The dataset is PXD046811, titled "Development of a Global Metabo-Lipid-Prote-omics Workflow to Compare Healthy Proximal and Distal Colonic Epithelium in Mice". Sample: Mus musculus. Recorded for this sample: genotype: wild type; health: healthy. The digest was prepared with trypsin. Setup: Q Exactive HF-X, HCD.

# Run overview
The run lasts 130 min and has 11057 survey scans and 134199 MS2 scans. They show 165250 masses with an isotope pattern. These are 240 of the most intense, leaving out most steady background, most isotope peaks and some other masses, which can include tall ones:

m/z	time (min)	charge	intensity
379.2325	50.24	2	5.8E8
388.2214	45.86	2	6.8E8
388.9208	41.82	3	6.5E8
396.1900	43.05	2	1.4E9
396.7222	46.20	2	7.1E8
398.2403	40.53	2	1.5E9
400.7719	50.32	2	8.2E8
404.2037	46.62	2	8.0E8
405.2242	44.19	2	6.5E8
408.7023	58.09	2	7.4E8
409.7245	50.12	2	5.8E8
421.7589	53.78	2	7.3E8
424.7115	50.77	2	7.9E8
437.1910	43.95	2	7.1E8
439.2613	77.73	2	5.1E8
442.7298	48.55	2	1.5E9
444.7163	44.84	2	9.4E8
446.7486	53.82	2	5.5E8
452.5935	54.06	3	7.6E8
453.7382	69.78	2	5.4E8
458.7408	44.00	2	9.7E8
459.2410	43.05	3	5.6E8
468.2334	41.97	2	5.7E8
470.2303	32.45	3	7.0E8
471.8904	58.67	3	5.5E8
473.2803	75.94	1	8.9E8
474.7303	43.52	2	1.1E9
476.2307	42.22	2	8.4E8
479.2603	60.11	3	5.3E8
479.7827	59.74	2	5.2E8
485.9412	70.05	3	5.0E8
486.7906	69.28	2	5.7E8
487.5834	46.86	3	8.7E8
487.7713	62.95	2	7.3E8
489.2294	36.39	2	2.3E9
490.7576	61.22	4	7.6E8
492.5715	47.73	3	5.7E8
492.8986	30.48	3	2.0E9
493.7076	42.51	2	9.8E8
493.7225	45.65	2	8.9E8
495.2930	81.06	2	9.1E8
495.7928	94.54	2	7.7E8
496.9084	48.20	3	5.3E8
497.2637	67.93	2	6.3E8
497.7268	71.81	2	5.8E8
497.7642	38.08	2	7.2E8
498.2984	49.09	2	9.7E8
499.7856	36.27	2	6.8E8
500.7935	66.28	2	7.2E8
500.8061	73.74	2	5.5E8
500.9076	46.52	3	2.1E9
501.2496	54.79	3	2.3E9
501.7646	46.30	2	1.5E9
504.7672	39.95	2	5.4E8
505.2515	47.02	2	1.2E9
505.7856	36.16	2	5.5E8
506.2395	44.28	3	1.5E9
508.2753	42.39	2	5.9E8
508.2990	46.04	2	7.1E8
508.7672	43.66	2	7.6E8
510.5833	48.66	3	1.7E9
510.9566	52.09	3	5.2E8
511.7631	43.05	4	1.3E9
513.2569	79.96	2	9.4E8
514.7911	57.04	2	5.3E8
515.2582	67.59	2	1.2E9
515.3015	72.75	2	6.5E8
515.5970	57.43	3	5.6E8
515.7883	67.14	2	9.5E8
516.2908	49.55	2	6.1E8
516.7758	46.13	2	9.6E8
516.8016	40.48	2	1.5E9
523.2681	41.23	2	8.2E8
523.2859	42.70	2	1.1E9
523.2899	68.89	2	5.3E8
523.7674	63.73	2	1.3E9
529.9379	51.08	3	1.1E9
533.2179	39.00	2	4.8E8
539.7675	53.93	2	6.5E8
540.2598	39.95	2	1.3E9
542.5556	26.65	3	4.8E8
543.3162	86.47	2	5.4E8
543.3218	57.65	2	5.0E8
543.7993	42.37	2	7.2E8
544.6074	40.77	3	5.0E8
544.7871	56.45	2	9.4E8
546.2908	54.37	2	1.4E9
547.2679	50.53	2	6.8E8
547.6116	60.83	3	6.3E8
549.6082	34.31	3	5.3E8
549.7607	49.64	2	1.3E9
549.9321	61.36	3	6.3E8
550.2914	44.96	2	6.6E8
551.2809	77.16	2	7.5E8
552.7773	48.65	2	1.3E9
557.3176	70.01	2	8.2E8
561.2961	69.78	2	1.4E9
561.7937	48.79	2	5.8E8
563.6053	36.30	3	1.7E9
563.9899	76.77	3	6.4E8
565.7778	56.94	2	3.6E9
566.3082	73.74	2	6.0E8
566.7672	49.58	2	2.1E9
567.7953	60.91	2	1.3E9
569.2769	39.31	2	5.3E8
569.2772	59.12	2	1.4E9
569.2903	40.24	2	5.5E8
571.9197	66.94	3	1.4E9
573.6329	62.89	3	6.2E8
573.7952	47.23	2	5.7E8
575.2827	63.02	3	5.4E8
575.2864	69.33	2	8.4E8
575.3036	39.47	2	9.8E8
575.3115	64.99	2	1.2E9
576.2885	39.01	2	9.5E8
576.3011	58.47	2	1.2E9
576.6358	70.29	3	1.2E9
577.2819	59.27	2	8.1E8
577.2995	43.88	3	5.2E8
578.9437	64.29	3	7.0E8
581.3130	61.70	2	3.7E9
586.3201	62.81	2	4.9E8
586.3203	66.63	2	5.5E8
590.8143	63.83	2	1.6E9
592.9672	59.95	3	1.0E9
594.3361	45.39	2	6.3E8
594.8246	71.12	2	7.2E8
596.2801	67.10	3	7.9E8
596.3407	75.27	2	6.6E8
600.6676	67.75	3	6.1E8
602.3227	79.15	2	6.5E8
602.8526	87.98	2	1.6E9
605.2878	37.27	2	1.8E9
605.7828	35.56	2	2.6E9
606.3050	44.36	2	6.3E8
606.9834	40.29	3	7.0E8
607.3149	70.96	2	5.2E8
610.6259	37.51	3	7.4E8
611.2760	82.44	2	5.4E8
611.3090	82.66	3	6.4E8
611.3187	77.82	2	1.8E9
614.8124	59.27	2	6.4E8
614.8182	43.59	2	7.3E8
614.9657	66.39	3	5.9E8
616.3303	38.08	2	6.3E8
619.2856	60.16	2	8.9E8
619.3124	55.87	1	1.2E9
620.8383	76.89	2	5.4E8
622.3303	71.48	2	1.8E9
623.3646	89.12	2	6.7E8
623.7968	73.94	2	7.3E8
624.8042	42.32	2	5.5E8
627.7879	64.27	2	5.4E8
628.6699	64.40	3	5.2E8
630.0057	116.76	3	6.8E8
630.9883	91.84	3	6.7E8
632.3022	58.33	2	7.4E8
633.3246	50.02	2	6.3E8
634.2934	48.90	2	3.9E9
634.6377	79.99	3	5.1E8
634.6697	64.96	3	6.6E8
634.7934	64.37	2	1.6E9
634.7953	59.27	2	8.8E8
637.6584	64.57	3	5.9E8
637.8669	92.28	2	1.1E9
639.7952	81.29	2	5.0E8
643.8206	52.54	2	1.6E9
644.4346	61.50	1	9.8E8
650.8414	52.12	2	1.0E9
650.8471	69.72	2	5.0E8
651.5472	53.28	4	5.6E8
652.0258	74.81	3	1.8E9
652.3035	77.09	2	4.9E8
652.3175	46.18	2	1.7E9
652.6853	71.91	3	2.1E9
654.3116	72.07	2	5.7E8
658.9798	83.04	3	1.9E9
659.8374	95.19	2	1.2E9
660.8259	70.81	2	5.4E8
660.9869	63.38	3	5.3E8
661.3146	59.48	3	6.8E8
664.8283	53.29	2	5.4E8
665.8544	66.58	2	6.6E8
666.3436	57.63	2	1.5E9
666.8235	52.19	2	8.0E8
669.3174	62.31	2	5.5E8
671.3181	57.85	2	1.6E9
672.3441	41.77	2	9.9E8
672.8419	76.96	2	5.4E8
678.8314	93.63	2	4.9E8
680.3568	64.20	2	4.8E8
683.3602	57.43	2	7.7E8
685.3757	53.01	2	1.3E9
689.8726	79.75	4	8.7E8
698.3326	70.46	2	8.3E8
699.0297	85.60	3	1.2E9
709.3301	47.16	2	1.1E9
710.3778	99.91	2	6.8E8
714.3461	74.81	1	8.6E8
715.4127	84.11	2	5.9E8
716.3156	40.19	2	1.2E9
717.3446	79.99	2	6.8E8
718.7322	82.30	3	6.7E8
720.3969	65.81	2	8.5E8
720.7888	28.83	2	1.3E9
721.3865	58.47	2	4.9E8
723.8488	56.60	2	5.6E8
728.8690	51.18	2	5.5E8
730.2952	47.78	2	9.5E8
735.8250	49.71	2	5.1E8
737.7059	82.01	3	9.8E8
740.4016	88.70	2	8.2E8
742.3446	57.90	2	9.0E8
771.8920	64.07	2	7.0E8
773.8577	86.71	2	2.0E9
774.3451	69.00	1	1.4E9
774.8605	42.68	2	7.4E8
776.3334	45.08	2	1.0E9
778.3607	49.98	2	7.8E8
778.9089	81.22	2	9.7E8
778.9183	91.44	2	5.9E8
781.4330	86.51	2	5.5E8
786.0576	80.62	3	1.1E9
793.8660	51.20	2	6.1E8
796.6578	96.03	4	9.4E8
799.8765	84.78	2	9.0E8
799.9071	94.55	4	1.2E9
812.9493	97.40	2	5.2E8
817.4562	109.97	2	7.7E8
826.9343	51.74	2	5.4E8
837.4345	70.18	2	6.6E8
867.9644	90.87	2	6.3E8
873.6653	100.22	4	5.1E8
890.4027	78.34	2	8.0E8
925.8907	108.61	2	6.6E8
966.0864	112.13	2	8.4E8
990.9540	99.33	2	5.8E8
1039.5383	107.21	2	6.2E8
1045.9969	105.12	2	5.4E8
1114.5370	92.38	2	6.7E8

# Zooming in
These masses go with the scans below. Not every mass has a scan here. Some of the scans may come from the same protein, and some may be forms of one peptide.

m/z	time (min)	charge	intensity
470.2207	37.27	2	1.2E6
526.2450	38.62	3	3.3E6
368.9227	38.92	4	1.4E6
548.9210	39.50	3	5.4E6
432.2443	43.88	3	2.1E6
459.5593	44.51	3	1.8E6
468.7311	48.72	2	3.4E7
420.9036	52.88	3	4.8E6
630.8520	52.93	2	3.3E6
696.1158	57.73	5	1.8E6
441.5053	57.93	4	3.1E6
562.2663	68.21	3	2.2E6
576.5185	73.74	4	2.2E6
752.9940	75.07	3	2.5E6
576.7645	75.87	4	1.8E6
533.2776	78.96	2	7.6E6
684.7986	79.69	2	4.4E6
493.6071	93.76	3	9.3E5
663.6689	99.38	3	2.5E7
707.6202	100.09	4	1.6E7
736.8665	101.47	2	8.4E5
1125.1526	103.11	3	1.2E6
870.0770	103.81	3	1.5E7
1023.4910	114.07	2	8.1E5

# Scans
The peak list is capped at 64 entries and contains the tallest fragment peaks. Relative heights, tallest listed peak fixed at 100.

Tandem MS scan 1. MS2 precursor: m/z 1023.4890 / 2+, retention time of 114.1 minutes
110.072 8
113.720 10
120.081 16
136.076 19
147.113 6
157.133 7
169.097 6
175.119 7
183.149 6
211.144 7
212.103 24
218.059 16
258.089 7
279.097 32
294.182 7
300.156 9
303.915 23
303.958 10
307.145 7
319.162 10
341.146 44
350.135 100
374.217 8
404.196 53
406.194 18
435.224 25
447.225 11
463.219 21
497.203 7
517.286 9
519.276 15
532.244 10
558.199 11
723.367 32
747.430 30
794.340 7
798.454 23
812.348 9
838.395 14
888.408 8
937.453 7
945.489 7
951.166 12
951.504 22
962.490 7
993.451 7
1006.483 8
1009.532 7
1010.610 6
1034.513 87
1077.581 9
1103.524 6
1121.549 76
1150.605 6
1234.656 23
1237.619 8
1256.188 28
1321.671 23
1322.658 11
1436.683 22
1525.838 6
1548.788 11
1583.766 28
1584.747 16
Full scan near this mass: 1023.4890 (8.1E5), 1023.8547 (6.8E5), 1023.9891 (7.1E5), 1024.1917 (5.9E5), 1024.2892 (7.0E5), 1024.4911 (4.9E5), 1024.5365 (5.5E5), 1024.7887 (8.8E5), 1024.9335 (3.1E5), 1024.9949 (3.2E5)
Ranked matches:
* YDAIFDSLSPVDGFLSGDK: confident, 99%
Fragment matches: 350.14 = b3, 1034.51 = y10, 1121.55 = y11, 723.37 = y7, 279.10 = b2, 1583.77 = y15, 435.22 = a4, 1321.67 = y13, 1436.68 = y14, 463.22 = b4, 136.08 = immonium Y, 406.19 = y4, 120.08 = immonium F, 519.28 = y5, 838.40 = y8, 447.23 = internal-DAIF, 319.16 = y3, 300.16 = internal-DAI, 812.35 = b7, 794.34 = b7-H2O, 147.11 = y1
Likely co-fragmented peptide: GC[Carbamidomethyl]PNEPNFGSLSALVYQHSVIPLALPC[Carbamidomethyl]K (3+, m/z 1023.52): 218.06 = b2, 307.15 = y2, 404.20 = y3, 558.20 = b5, 798.45 = y7, 1010.61 = y9

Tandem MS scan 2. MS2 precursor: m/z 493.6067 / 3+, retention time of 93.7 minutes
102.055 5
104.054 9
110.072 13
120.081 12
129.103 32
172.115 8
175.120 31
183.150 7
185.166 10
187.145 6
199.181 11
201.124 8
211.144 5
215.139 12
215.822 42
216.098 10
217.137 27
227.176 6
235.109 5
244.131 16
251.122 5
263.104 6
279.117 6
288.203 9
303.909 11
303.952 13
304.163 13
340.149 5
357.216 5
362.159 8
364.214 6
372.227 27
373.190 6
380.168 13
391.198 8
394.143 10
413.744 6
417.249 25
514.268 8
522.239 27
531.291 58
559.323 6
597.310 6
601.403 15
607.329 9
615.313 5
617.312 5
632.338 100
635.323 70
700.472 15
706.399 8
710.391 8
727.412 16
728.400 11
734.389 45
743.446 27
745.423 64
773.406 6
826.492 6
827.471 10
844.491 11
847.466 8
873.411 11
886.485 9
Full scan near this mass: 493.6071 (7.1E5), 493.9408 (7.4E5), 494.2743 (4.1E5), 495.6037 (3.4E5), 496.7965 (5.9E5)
Ranked matches:
* KDFMIVLTNLER: confident, 99%
Fragment matches: 632.34 = y5, 635.32 = b5, 745.42 = y6, 531.29 = y4, 734.39 = b6, 175.12 = y1, 522.24 = b4, 417.25 = y3, 727.41 = y6-H2O, 244.13 = b2, 304.16 = y2, 215.14 = internal-LT, 120.08 = immonium F, 728.40 = y6-NH3, 844.49 = y7, 216.10 = internal-TN, 827.47 = y7-NH3, 394.14 = internal-DFM, 607.33 = a5, 104.05 = immonium M, 706.40 = a6, 391.20 = b3, 514.27 = y4-NH3, 413.74 = y7-H2O(2+), 187.15 = internal-LT-CO, 263.10 = internal-DF, 279.12 = internal-FM, 373.19 = b3-H2O, 364.21 = y6-H2O(2+), 615.31 = y5-NH3, 617.31 = b5-H2O, 251.12 = internal-FM-CO, 235.11 = internal-DF-CO, 102.06 = immonium E

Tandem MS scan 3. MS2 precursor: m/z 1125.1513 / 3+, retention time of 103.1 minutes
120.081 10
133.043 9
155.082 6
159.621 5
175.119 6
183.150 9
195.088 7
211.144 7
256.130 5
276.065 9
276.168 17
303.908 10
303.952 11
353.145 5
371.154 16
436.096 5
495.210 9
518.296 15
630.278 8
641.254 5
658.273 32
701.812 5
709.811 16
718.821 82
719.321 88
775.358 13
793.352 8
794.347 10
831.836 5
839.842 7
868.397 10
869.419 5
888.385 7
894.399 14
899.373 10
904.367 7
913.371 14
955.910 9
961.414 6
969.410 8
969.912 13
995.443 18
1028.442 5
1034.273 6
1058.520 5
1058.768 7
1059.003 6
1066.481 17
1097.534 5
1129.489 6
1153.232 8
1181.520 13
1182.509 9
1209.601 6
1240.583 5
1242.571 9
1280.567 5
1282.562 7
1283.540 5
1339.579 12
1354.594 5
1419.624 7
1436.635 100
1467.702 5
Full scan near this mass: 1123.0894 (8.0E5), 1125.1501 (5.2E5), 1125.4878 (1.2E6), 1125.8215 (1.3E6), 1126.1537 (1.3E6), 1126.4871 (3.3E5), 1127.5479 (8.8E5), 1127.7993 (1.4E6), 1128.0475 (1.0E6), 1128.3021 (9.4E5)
Ranked matches:
* GHWNYPLC[Carbamidomethyl]TLC[Carbamidomethyl]DC[Carbamidomethyl]FLPGTDATTC[Carbamidomethyl]DLETR: confident, 99%
Fragment matches: 1436.64 = y13, 719.32 = y13(2+) 13C, 718.82 = y13(2+), 658.27 = b5, 995.44 = y8, 1066.48 = y9, 276.17 = y2, 709.81 = y13-H2O(2+), 371.15 = internal-PGTD, 518.30 = y4, 894.40 = y7, 969.91 = b15(2+) 13C, 775.36 = y14(2+), 1181.52 = y10, 1339.58 = y12, 120.08 = immonium F, 495.21 = b4, 1242.57 = b10, 276.07 = internal-C[Carbamidomethyl]D, 133.04 = immonium C(cam), 183.15 = internal-PL-CO, 969.41 = b15(2+), 630.28 = a5, 793.35 = y6, 211.14 = internal-PL, 1282.56 = y11, 195.09 = b2, 1129.49 = b9, 175.12 = y1, 155.08 = internal-PG, 256.13 = internal-PGT, 1028.44 = b8, 436.10 = internal-C[Carbamidomethyl]DC[Carbamidomethyl], 701.81 = b11(2+)

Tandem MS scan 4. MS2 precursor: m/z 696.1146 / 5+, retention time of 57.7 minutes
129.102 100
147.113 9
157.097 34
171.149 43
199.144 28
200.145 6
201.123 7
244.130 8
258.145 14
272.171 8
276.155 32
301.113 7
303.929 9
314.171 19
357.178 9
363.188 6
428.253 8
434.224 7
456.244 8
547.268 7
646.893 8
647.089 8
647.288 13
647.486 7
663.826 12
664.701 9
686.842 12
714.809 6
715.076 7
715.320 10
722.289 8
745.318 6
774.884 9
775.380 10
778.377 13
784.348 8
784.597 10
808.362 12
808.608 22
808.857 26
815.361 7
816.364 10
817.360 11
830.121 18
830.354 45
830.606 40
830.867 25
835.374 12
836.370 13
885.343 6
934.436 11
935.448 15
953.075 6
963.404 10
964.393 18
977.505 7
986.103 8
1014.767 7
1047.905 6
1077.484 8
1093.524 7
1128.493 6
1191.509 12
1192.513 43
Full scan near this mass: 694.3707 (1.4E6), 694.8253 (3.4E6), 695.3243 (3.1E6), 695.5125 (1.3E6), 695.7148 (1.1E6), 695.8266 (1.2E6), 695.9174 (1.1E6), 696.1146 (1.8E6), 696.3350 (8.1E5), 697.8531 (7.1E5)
Ranked matches:
* GVSPNYPRPC[Carbamidomethyl]QPC[Carbamidomethyl]HC[Carbamidomethyl]DPTGSLSEVC[Carbamidomethyl]VKDEK via the M+3 peak: possible, 50%
* GVSPN[Deamidated]YPRPC[Carbamidomethyl]QPC[Carbamidomethyl]HC[Carbamidomethyl]DPTGSLSEVC[Carbamidomethyl]VKDEK via the M+2 peak: unlikely, 5%
* none of these: possible, 45%
Fragment matches for the first candidate: 129.10 = a2, 157.10 = b2, 276.16 = y2, 258.15 = y2-H2O, 647.29 = y27(5+) 13C2, 778.38 = y6, 817.36 = b14-NH3(2+), 775.38 = y14(2+) 13C, 963.40 = b16(2+), 147.11 = y1, 774.88 = y14(2+), 647.09 = y27(5+) 13C, 456.24 = internal-PTGSL, 244.13 = b3, 1077.48 = y27(3+), 646.89 = y27(5+), 1093.52 = y9, 547.27 = y9(2+), 647.49 = y27(5+) 13C3

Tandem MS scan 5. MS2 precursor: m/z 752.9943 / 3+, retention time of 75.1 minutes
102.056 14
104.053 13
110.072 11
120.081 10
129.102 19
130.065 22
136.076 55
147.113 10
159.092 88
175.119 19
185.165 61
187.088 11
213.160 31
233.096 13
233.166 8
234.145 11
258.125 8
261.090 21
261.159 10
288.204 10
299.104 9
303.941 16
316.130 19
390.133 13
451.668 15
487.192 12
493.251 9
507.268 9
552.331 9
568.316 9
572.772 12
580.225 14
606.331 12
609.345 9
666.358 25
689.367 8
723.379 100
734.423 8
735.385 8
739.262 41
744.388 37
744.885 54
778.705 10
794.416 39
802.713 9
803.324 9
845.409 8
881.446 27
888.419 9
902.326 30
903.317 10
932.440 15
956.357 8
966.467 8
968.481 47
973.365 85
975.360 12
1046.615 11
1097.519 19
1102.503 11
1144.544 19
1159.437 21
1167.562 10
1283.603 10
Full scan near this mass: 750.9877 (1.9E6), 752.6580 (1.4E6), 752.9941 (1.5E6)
Ranked matches: no reliable match

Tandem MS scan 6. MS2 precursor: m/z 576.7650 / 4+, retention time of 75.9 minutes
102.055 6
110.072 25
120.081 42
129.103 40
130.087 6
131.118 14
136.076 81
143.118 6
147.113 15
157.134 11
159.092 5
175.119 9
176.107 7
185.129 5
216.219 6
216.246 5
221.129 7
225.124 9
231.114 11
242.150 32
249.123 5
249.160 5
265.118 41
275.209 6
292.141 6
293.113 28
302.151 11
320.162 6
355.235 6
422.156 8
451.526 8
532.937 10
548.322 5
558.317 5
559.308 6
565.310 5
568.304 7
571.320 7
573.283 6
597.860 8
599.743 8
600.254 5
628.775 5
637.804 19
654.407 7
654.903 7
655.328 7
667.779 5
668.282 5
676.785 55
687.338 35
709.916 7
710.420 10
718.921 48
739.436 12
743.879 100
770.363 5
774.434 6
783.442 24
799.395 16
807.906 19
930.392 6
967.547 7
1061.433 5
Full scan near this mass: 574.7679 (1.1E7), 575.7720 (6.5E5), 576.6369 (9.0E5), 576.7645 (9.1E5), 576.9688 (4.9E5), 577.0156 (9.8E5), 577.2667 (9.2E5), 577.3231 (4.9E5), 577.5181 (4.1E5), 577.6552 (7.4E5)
Ranked matches:
* FTAIYDAGIPGHMC[Carbamidomethyl]N[Deamidated]GQWHK: probable, 90%
Fragment matches: 136.08 = immonium Y, 676.79 = y11(2+), 120.08 = immonium F, 129.10 = y1-H2O, 242.15 = internal-AGI, 110.07 = immonium H, 147.11 = y1, 231.11 = b2-H2O, 302.15 = b3-H2O, 599.74 = y9(2+), 451.53 = y11(3+), 221.13 = a2, 655.33 = y5, 292.14 = internal-PGH, 130.09 = y1-NH3, 930.39 = y7, 320.16 = b3, 1061.43 = y8, 249.12 = b2, 159.09 = immonium W, 770.36 = y6

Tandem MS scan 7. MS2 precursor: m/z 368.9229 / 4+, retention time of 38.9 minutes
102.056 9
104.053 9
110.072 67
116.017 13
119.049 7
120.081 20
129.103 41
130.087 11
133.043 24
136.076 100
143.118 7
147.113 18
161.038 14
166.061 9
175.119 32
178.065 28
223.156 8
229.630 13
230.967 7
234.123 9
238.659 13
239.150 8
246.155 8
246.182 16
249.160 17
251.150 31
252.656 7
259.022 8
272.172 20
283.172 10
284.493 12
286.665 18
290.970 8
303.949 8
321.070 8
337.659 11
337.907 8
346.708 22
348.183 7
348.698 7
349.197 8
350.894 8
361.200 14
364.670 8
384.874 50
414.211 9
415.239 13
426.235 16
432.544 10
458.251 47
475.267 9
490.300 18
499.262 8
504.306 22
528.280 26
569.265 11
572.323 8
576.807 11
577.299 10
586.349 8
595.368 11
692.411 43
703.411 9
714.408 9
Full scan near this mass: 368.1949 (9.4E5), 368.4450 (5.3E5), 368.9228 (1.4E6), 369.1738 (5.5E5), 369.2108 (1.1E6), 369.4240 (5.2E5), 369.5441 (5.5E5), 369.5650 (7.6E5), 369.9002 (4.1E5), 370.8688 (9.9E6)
Ranked matches:
* C[Carbamidomethyl]C[Carbamidomethyl]PGFHQKPWR: confident, 99%
Fragment matches: 110.07 = immonium H, 384.87 = y9(3+), 458.25 = y3, 175.12 = y1, 528.28 = y8(2+), 133.04 = a1, 120.08 = immonium F, 426.24 = y6(2+), 361.20 = y2, 229.63 = y3(2+), 284.49 = y6(3+), 576.81 = y9(2+), 714.41 = y5, 586.35 = y4, 364.67 = prec-NH3(4+), 349.20 = y5-NH3(2+), 321.07 = b2

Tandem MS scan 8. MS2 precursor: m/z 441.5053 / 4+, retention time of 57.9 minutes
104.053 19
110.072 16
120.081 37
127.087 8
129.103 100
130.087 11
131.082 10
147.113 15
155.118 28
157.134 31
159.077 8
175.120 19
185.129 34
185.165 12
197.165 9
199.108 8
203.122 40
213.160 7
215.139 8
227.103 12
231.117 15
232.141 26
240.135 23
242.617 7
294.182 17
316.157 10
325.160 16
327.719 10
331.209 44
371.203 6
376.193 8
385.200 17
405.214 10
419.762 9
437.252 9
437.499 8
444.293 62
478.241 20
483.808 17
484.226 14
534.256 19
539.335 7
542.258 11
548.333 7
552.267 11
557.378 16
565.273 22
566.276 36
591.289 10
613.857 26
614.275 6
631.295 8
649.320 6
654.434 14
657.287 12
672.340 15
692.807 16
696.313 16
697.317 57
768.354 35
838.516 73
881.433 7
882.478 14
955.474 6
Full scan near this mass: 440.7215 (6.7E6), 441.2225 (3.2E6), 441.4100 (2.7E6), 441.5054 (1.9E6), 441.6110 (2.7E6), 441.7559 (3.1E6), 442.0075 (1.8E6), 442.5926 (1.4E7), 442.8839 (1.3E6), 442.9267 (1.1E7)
Ranked matches:
* KIVIKPEPNLFHDGR: probable, 90%
Fragment matches: 444.29 = b8-H2O(2+), 120.08 = immonium F, 232.14 = y2, 478.24 = y8(2+), 175.12 = y1, 110.07 = immonium H, 484.23 = y4, 591.29 = y10(2+), 437.25 = prec-NH3(4+), 631.30 = y5, 437.50 = prec-NH3(4+) 13C, 242.62 = y4(2+), 614.28 = y5-NH3, 955.47 = y8

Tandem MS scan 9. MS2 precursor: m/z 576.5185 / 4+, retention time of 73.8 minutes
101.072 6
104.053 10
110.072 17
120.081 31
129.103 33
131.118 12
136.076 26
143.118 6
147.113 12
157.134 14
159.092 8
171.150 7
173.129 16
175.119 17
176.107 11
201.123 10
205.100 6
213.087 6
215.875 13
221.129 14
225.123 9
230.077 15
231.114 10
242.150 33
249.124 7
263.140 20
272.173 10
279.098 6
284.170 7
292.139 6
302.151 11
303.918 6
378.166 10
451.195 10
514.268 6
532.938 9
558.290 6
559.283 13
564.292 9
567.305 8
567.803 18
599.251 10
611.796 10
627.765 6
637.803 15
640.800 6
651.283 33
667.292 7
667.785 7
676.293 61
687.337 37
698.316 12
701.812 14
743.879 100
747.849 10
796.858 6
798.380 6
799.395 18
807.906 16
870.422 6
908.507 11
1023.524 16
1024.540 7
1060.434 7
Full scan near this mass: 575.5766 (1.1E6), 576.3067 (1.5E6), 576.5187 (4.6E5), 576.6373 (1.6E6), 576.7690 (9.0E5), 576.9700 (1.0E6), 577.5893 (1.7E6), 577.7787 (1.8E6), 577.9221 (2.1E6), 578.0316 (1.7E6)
Against scan 6, this peptide measures about 0.99 Da lighter. The peaks in common include scan 6's b2 and y1. Moved by the same mass, divided by the ion's charge: scan 6's y8 to 1060.43, y9(2+) to 599.25, y11(2+) to 676.29, y11(3+) to 451.20.
Ranked matches:
* FTAIYDAGIPGHMC[Carbamidomethyl]NGQWHK: probable, 90%
Fragment matches: 676.29 = y11(2+), 242.15 = internal-AGI, 129.10 = y1-H2O, 120.08 = immonium F, 136.08 = immonium Y, 110.07 = immonium H, 221.13 = a2, 147.11 = y1, 302.15 = b3-H2O, 231.11 = b2-H2O, 451.20 = y11(3+), 599.25 = y9(2+), 104.05 = immonium M, 159.09 = immonium W, 1060.43 = y8, 284.17 = y2, 667.79 = y11-NH3(2+), 249.12 = b2, 101.07 = immonium Q, 627.77 = y10(2+), 292.14 = internal-PGH, 796.86 = y14(2+)

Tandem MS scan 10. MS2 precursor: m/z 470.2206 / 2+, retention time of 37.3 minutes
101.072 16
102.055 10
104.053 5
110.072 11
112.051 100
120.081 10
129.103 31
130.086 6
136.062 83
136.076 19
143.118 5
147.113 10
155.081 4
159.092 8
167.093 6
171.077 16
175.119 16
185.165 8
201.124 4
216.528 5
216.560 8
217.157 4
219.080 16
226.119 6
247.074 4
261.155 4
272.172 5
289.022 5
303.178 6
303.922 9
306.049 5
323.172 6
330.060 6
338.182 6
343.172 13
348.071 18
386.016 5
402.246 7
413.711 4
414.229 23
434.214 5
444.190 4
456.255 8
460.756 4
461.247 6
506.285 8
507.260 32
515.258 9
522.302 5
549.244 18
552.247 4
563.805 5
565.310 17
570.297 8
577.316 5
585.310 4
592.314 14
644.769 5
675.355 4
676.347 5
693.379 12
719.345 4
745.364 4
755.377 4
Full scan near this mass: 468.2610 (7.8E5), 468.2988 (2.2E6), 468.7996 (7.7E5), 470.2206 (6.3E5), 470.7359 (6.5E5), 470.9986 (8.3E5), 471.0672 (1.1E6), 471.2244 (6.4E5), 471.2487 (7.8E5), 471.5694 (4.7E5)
Ranked matches:
* DMQYVQR: probable, 90%
Fragment matches: 136.08 = immonium Y, 565.31 = y4, 219.08 = a2, 175.12 = y1, 101.07 = immonium Q, 402.25 = y3, 303.18 = y2, 676.35 = y5-NH3, 104.05 = immonium M, 247.07 = b2
Likely co-fragmented peptide: RADLNQGIGEPQSPSRR (4+, m/z 471.00): 343.17 = b3, 456.26 = b4, 570.30 = b5, 755.38 = b7

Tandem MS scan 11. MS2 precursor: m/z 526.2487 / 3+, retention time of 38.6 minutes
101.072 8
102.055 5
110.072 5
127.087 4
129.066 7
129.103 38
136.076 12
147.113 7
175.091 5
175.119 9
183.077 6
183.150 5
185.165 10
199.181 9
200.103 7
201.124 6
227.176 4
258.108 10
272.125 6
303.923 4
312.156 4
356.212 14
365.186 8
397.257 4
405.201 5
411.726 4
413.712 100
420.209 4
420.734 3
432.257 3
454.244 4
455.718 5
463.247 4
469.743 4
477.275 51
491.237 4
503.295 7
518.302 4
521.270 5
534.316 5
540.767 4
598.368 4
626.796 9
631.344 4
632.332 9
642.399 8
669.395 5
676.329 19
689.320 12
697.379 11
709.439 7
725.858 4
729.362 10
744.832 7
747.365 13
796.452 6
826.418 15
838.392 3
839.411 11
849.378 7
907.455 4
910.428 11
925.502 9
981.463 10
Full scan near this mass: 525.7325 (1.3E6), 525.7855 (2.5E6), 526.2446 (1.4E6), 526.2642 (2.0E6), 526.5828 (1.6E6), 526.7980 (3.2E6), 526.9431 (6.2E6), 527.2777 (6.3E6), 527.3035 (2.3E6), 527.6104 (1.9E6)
Ranked matches:
* AQNEDMEKDLQQK: probable, 90%
Fragment matches: 129.10 = y1-H2O, 689.32 = y11(2+), 101.07 = immonium Q, 200.10 = b2, 744.83 = y12-NH3(2+), 147.11 = y1, 183.08 = b2-NH3, 102.06 = immonium E, 631.34 = y5
Likely co-fragmented peptide: KVVGDVAYDEAKER (3+, m/z 526.94): 175.12 = y1, 432.26 = y3, 503.30 = y4, 632.33 = y5, 669.40 = b7, 747.37 = y6, 910.43 = y7, 981.46 = y8

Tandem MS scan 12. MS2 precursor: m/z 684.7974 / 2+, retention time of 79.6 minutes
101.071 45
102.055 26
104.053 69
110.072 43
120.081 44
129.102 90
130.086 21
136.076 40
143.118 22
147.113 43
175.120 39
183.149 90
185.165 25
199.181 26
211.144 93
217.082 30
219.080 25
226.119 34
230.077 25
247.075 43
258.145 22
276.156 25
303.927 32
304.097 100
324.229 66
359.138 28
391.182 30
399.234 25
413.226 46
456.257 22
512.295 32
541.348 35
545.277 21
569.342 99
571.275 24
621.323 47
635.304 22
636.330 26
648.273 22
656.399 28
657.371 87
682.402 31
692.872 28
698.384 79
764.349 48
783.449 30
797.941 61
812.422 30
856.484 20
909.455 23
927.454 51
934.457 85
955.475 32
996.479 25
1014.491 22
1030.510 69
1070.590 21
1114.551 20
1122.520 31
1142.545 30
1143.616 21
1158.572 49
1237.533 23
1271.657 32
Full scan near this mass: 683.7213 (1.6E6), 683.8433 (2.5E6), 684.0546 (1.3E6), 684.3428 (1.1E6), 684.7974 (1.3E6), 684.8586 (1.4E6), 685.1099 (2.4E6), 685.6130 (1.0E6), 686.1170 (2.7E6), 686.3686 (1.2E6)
Ranked matches:
* MDGMGIEMIDEK: confident, 99%
Fragment matches: 304.10 = b3, 129.10 = y1-H2O, 934.46 = y8, 104.05 = immonium M, 764.35 = y6, 147.11 = y1, 247.08 = b2, 1122.52 = y10, 391.18 = y3, 102.06 = immonium E, 276.16 = y2, 219.08 = a2, 258.15 = y2-H2O, 635.30 = y5, 130.09 = y1-NH3

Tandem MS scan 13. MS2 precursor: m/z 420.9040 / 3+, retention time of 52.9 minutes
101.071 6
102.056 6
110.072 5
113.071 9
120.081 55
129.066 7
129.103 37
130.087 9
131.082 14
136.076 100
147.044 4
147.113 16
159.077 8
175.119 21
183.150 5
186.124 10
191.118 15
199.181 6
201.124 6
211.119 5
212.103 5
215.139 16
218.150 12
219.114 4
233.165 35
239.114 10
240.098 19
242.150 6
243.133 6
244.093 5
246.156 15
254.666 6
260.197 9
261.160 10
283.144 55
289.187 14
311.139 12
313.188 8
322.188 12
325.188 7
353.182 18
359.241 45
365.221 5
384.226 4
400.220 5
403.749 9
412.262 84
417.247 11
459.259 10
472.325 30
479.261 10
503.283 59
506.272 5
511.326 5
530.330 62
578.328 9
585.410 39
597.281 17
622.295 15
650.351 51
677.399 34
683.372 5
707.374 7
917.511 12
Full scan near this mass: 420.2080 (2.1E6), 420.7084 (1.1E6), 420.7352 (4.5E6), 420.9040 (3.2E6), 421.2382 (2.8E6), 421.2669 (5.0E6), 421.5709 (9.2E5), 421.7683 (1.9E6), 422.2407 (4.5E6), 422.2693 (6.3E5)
Ranked matches:
* GTGKPLEVNFAK: confident, 99%
Fragment matches: 120.08 = immonium F, 129.10 = y1-H2O, 147.11 = y1, 131.08 = a2, 218.15 = y2, 917.51 = y8, 479.26 = y4, 459.26 = y8(2+), 130.09 = y1-NH3, 578.33 = y5, 159.08 = b2, 707.37 = y6, 201.12 = y2-NH3, 102.06 = immonium E, 365.22 = y3, 683.37 = b7

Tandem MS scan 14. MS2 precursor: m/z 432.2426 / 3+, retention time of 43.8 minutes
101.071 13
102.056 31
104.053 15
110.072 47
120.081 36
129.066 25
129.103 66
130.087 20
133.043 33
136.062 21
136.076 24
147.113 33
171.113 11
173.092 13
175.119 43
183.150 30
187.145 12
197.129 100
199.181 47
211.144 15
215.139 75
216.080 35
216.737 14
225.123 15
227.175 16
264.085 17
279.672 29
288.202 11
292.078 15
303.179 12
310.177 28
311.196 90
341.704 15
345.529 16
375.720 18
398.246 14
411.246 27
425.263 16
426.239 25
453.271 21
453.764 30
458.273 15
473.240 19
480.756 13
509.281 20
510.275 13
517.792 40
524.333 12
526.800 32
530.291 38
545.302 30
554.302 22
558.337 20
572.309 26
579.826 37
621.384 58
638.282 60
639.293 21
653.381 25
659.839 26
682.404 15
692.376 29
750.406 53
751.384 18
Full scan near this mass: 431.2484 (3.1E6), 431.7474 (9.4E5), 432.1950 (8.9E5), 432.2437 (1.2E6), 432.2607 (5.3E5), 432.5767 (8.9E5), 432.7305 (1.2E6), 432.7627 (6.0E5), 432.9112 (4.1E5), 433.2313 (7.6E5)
Ranked matches:
* EIEQLKEHLR: confident, 99%
Fragment matches: 215.14 = a2, 110.07 = immonium H, 175.12 = y1, 517.79 = y8-H2O(2+), 526.80 = y8(2+), 102.06 = a1, 453.76 = y7-NH3(2+), 426.24 = prec-H2O(3+), 554.30 = y4, 453.27 = y7-H2O(2+), 425.26 = y3, 682.40 = y5, 225.12 = b2-H2O, 341.70 = y5(2+), 398.25 = y6(2+), 101.07 = immonium Q, 288.20 = y2

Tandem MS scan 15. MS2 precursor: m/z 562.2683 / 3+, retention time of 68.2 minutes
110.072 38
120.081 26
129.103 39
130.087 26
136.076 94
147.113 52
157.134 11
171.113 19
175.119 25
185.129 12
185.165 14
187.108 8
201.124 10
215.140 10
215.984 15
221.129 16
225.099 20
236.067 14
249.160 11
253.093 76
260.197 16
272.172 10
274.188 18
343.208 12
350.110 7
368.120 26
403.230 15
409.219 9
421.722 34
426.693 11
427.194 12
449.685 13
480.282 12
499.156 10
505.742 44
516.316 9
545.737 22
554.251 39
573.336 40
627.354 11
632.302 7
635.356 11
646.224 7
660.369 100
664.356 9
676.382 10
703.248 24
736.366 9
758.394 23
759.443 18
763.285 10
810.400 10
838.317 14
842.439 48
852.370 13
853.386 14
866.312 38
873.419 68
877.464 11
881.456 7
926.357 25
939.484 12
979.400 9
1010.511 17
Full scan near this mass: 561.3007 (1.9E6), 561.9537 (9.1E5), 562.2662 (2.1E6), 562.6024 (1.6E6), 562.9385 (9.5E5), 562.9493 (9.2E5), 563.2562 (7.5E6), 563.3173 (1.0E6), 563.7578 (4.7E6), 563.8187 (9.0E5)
Ranked matches:
* TDKDMDGYVSGLEVR: confident, 99%
Fragment matches: 660.37 = y6, 136.08 = immonium Y, 573.34 = y5, 926.36 = b8, 175.12 = y1, 759.44 = y7, 274.19 = y2, 403.23 = y3, 516.32 = y4
Likely co-fragmented peptide: DHDMFGYIK (2+, m/z 563.25): 147.11 = y1, 253.09 = b2, 260.20 = y2, 368.12 = b3, 480.28 = y4, 627.35 = y5, 703.25 = b6, 758.39 = y6, 866.31 = b7, 873.42 = y7, 979.40 = b8

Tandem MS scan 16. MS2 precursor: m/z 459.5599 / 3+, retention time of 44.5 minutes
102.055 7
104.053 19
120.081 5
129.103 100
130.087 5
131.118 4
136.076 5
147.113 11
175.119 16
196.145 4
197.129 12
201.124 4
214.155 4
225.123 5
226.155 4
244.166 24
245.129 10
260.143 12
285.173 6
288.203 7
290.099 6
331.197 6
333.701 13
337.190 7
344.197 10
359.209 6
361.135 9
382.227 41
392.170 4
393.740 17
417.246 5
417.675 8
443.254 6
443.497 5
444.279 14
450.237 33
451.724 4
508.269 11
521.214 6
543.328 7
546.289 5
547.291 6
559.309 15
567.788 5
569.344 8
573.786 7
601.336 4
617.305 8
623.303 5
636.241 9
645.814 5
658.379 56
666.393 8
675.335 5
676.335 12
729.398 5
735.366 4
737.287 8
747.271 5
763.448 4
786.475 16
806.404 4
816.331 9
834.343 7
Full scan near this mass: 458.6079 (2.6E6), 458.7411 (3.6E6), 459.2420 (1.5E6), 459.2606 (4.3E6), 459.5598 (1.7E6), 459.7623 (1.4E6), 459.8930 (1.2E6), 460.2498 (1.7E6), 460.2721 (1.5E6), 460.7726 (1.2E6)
Ranked matches:
* KAPFVPTDEC[Carbamidomethyl]GR: probable, 90%
Fragment matches: 175.12 = y1, 816.33 = y7-H2O, 636.24 = y5, 417.68 = y7(2+), 737.29 = y6, 543.33 = b5, 834.34 = y7, 102.06 = immonium E, 521.21 = y4, 120.08 = immonium F, 392.17 = y3

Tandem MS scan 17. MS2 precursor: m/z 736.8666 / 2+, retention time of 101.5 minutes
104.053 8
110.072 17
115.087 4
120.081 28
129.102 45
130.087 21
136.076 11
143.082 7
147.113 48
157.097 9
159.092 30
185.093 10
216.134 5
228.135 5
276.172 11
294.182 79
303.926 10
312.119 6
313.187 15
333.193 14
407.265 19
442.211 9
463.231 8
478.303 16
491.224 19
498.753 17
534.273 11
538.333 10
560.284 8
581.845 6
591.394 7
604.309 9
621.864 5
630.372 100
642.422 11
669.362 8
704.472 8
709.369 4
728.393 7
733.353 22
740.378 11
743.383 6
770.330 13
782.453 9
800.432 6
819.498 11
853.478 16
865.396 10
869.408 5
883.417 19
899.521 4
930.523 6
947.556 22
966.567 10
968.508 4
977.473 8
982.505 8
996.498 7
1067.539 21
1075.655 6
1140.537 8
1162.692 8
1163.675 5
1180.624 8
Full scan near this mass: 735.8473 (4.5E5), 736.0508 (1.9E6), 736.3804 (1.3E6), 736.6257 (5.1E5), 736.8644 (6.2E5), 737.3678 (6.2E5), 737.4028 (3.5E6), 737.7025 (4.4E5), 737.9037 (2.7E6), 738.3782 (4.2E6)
Ranked matches:
* [Gln->pyro-Glu]-QELHLEPFYWK: confident, 99%
Fragment matches: 147.11 = y1, 129.10 = y1-H2O, 159.09 = immonium W, 120.08 = immonium F, 733.35 = b6, 130.09 = y1-NH3, 491.22 = b4, 110.07 = immonium H, 333.19 = y2, 136.08 = immonium Y, 740.38 = y5, 604.31 = b5, 463.23 = a4, 1140.54 = b9, 560.28 = y8(2+), 977.47 = b8, 982.51 = y7

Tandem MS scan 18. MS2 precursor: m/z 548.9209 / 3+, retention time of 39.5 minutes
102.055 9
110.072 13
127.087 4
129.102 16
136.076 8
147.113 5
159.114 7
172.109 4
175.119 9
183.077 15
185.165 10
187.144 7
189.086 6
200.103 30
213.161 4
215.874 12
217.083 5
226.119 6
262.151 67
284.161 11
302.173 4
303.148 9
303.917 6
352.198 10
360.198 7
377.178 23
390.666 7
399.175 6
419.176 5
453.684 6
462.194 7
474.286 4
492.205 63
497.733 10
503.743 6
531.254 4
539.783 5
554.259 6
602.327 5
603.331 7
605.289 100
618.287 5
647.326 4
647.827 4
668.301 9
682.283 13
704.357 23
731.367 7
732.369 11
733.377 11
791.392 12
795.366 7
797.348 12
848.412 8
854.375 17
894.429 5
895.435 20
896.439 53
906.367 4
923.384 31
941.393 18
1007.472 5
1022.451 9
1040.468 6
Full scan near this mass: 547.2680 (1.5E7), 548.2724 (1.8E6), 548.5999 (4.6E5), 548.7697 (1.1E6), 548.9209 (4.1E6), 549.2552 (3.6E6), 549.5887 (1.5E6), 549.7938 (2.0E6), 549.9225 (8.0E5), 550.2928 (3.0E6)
Ranked matches:
* TLHSDNEGSVIDDSR: confident, 99%
Fragment matches: 605.29 = y5, 262.15 = y2, 492.21 = y4, 923.38 = b9-H2O, 704.36 = y6, 377.18 = y3, 941.39 = b9, 110.07 = immonium H, 791.39 = y7, 797.35 = b7, 352.20 = b3, 185.17 = internal-VI-CO, 175.12 = y1, 303.15 = y5(2+), 668.30 = b6, 1022.45 = b10-H2O, 102.06 = immonium E, 848.41 = y8, 187.14 = a2, 390.67 = b7-NH3(2+), 462.19 = b9-H2O(2+), 1040.47 = b10, 399.18 = b7(2+), 554.26 = b5, 419.18 = b8-NH3(2+), 213.16 = internal-VI

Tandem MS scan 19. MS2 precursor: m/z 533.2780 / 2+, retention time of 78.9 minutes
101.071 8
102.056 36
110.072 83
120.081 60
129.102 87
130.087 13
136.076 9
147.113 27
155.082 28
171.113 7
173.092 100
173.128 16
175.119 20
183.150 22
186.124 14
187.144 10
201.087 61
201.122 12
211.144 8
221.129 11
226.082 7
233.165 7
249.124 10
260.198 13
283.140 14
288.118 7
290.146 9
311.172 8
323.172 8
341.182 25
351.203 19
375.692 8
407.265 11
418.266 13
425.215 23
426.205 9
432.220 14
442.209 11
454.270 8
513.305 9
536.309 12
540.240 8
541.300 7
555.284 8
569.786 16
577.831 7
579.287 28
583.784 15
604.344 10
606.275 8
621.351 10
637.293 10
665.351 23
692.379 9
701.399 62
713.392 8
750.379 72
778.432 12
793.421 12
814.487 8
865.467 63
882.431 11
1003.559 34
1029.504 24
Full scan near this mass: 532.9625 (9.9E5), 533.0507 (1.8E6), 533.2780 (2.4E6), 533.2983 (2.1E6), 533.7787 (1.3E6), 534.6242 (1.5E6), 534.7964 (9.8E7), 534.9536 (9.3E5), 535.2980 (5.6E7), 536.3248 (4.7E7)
Ranked matches:
* AESLEEFIK: confident, 99%
Fragment matches: 173.09 = a2, 129.10 = y1-H2O, 865.47 = y7, 201.09 = b2, 120.08 = immonium F, 102.06 = immonium E, 147.11 = y1, 665.35 = y5, 130.09 = y1-NH3, 260.20 = y2, 536.31 = y4, 778.43 = y6, 407.27 = y3, 288.12 = b3
Likely co-fragmented peptide: QNISPDKIPWSALK (3+, m/z 532.97): 418.27 = y4, 604.34 = y5, 701.40 = y6, 814.49 = y7

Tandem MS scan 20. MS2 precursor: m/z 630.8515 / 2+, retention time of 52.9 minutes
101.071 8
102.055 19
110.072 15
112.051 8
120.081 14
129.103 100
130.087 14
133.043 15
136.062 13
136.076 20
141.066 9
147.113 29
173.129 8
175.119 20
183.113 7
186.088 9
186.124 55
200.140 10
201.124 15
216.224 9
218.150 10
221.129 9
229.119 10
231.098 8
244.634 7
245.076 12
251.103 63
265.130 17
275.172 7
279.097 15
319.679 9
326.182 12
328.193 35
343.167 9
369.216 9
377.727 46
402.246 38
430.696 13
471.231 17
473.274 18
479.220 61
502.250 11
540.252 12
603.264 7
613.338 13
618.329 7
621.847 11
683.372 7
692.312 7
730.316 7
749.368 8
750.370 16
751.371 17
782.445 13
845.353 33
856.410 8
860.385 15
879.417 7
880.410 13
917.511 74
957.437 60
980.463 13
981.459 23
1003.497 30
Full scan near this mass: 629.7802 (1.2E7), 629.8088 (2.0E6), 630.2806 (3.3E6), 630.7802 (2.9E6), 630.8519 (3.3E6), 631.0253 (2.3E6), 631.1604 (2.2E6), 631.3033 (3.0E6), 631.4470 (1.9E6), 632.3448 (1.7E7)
Same neutral mass as scan 13, at another charge and at about the same time. Shared peaks include scan 13's b7, y1, y2 and y8.
Ranked matches:
* GTGKPLEVNFAK: probable, 90%
Fragment matches: 129.10 = y1-H2O, 917.51 = y8, 147.11 = y1, 102.06 = immonium E, 201.12 = y2-NH3, 120.08 = immonium F, 130.09 = y1-NH3, 782.45 = b8, 326.18 = b4-H2O, 621.85 = prec-H2O(2+), 218.15 = y2, 200.14 = y2-H2O, 141.07 = b2-H2O, 683.37 = b7
Likely co-fragmented peptide: RGEQC[Carbamidomethyl]VDIDEC[Carbamidomethyl]TVPPYC[Carbamidomethyl]HQR (4+, m/z 630.53): 175.12 = y1, 471.23 = b4, 845.35 = b7, 860.39 = y6, 957.44 = y7

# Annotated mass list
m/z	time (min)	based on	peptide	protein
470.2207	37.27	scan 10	DMQYVQR	Znf622
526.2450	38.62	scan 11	AQNEDMEKDLQQK	Lama2
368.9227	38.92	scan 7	C[Carbamidomethyl]C[Carbamidomethyl]PGFHQKPWR	Lama2
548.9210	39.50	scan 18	TLHSDNEGSVIDDSR	Aip
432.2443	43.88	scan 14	EIEQLKEHLR	Triobp
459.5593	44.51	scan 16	KAPFVPTDEC[Carbamidomethyl]GR	Znf622
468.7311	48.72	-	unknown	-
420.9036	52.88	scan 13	GTGKPLEVNFAK	Lama2
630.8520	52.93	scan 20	GTGKPLEVNFAK	Lama2
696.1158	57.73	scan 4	GVSPNYPRPC[Carbamidomethyl]QPC[Carbamidomethyl]HC[Carbamidomethyl]DPTGSLSEVC[Carbamidomethyl]VKDEK via the M+3 peak (only a guess)	Lama2, if the peptide is right
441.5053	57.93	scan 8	KIVIKPEPNLFHDGR	Lama2
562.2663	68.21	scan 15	TDKDMDGYVSGLEVR	Eps15
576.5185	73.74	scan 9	FTAIYDAGIPGHMC[Carbamidomethyl]NGQWHK	Lama2
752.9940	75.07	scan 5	unknown	-
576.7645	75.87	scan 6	FTAIYDAGIPGHMC[Carbamidomethyl]N[Deamidated]GQWHK	Lama2
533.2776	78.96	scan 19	AESLEEFIK	Lama2
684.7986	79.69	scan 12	MDGMGIEMIDEK	Lama2
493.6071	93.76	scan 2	KDFMIVLTNLER	Lama2
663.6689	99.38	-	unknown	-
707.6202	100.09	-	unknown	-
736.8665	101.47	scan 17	[Gln->pyro-Glu]-QELHLEPFYWK	Lama2
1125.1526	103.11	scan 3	GHWNYPLC[Carbamidomethyl]TLC[Carbamidomethyl]DC[Carbamidomethyl]FLPGTDATTC[Carbamidomethyl]DLETR	Lama2
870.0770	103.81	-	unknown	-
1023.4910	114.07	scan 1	YDAIFDSLSPVDGFLSGDK	Eps15

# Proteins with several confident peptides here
- Scans 1 and 15: 2 peptides of Epidermal growth factor receptor substrate 15 (Eps15, P42567). These scans cover residues 132-150 and 235-249 of its 897 residues.
- Scans 2, 3, 6, 7, 8, 9, 11, 12, 13, 17, 19 and 20: 10 peptides of Laminin subunit alpha-2 (Lama2, Q60675). These scans cover residues 317-327, 668-679, 1092-1119, 1222-1232, 1671-1679, 1759-1771, 2604-2618, 2981-2992, 3004-3023 and 3092-3103 of its 3118 residues. Scan 4 may belong here too.
- Scans 10 and 16: 2 peptides of Cytoplasmic 60S subunit biogenesis factor ZNF622 (Znf622, Q91VY9). These scans cover residues 148-159 and 443-449 of its 476 residues.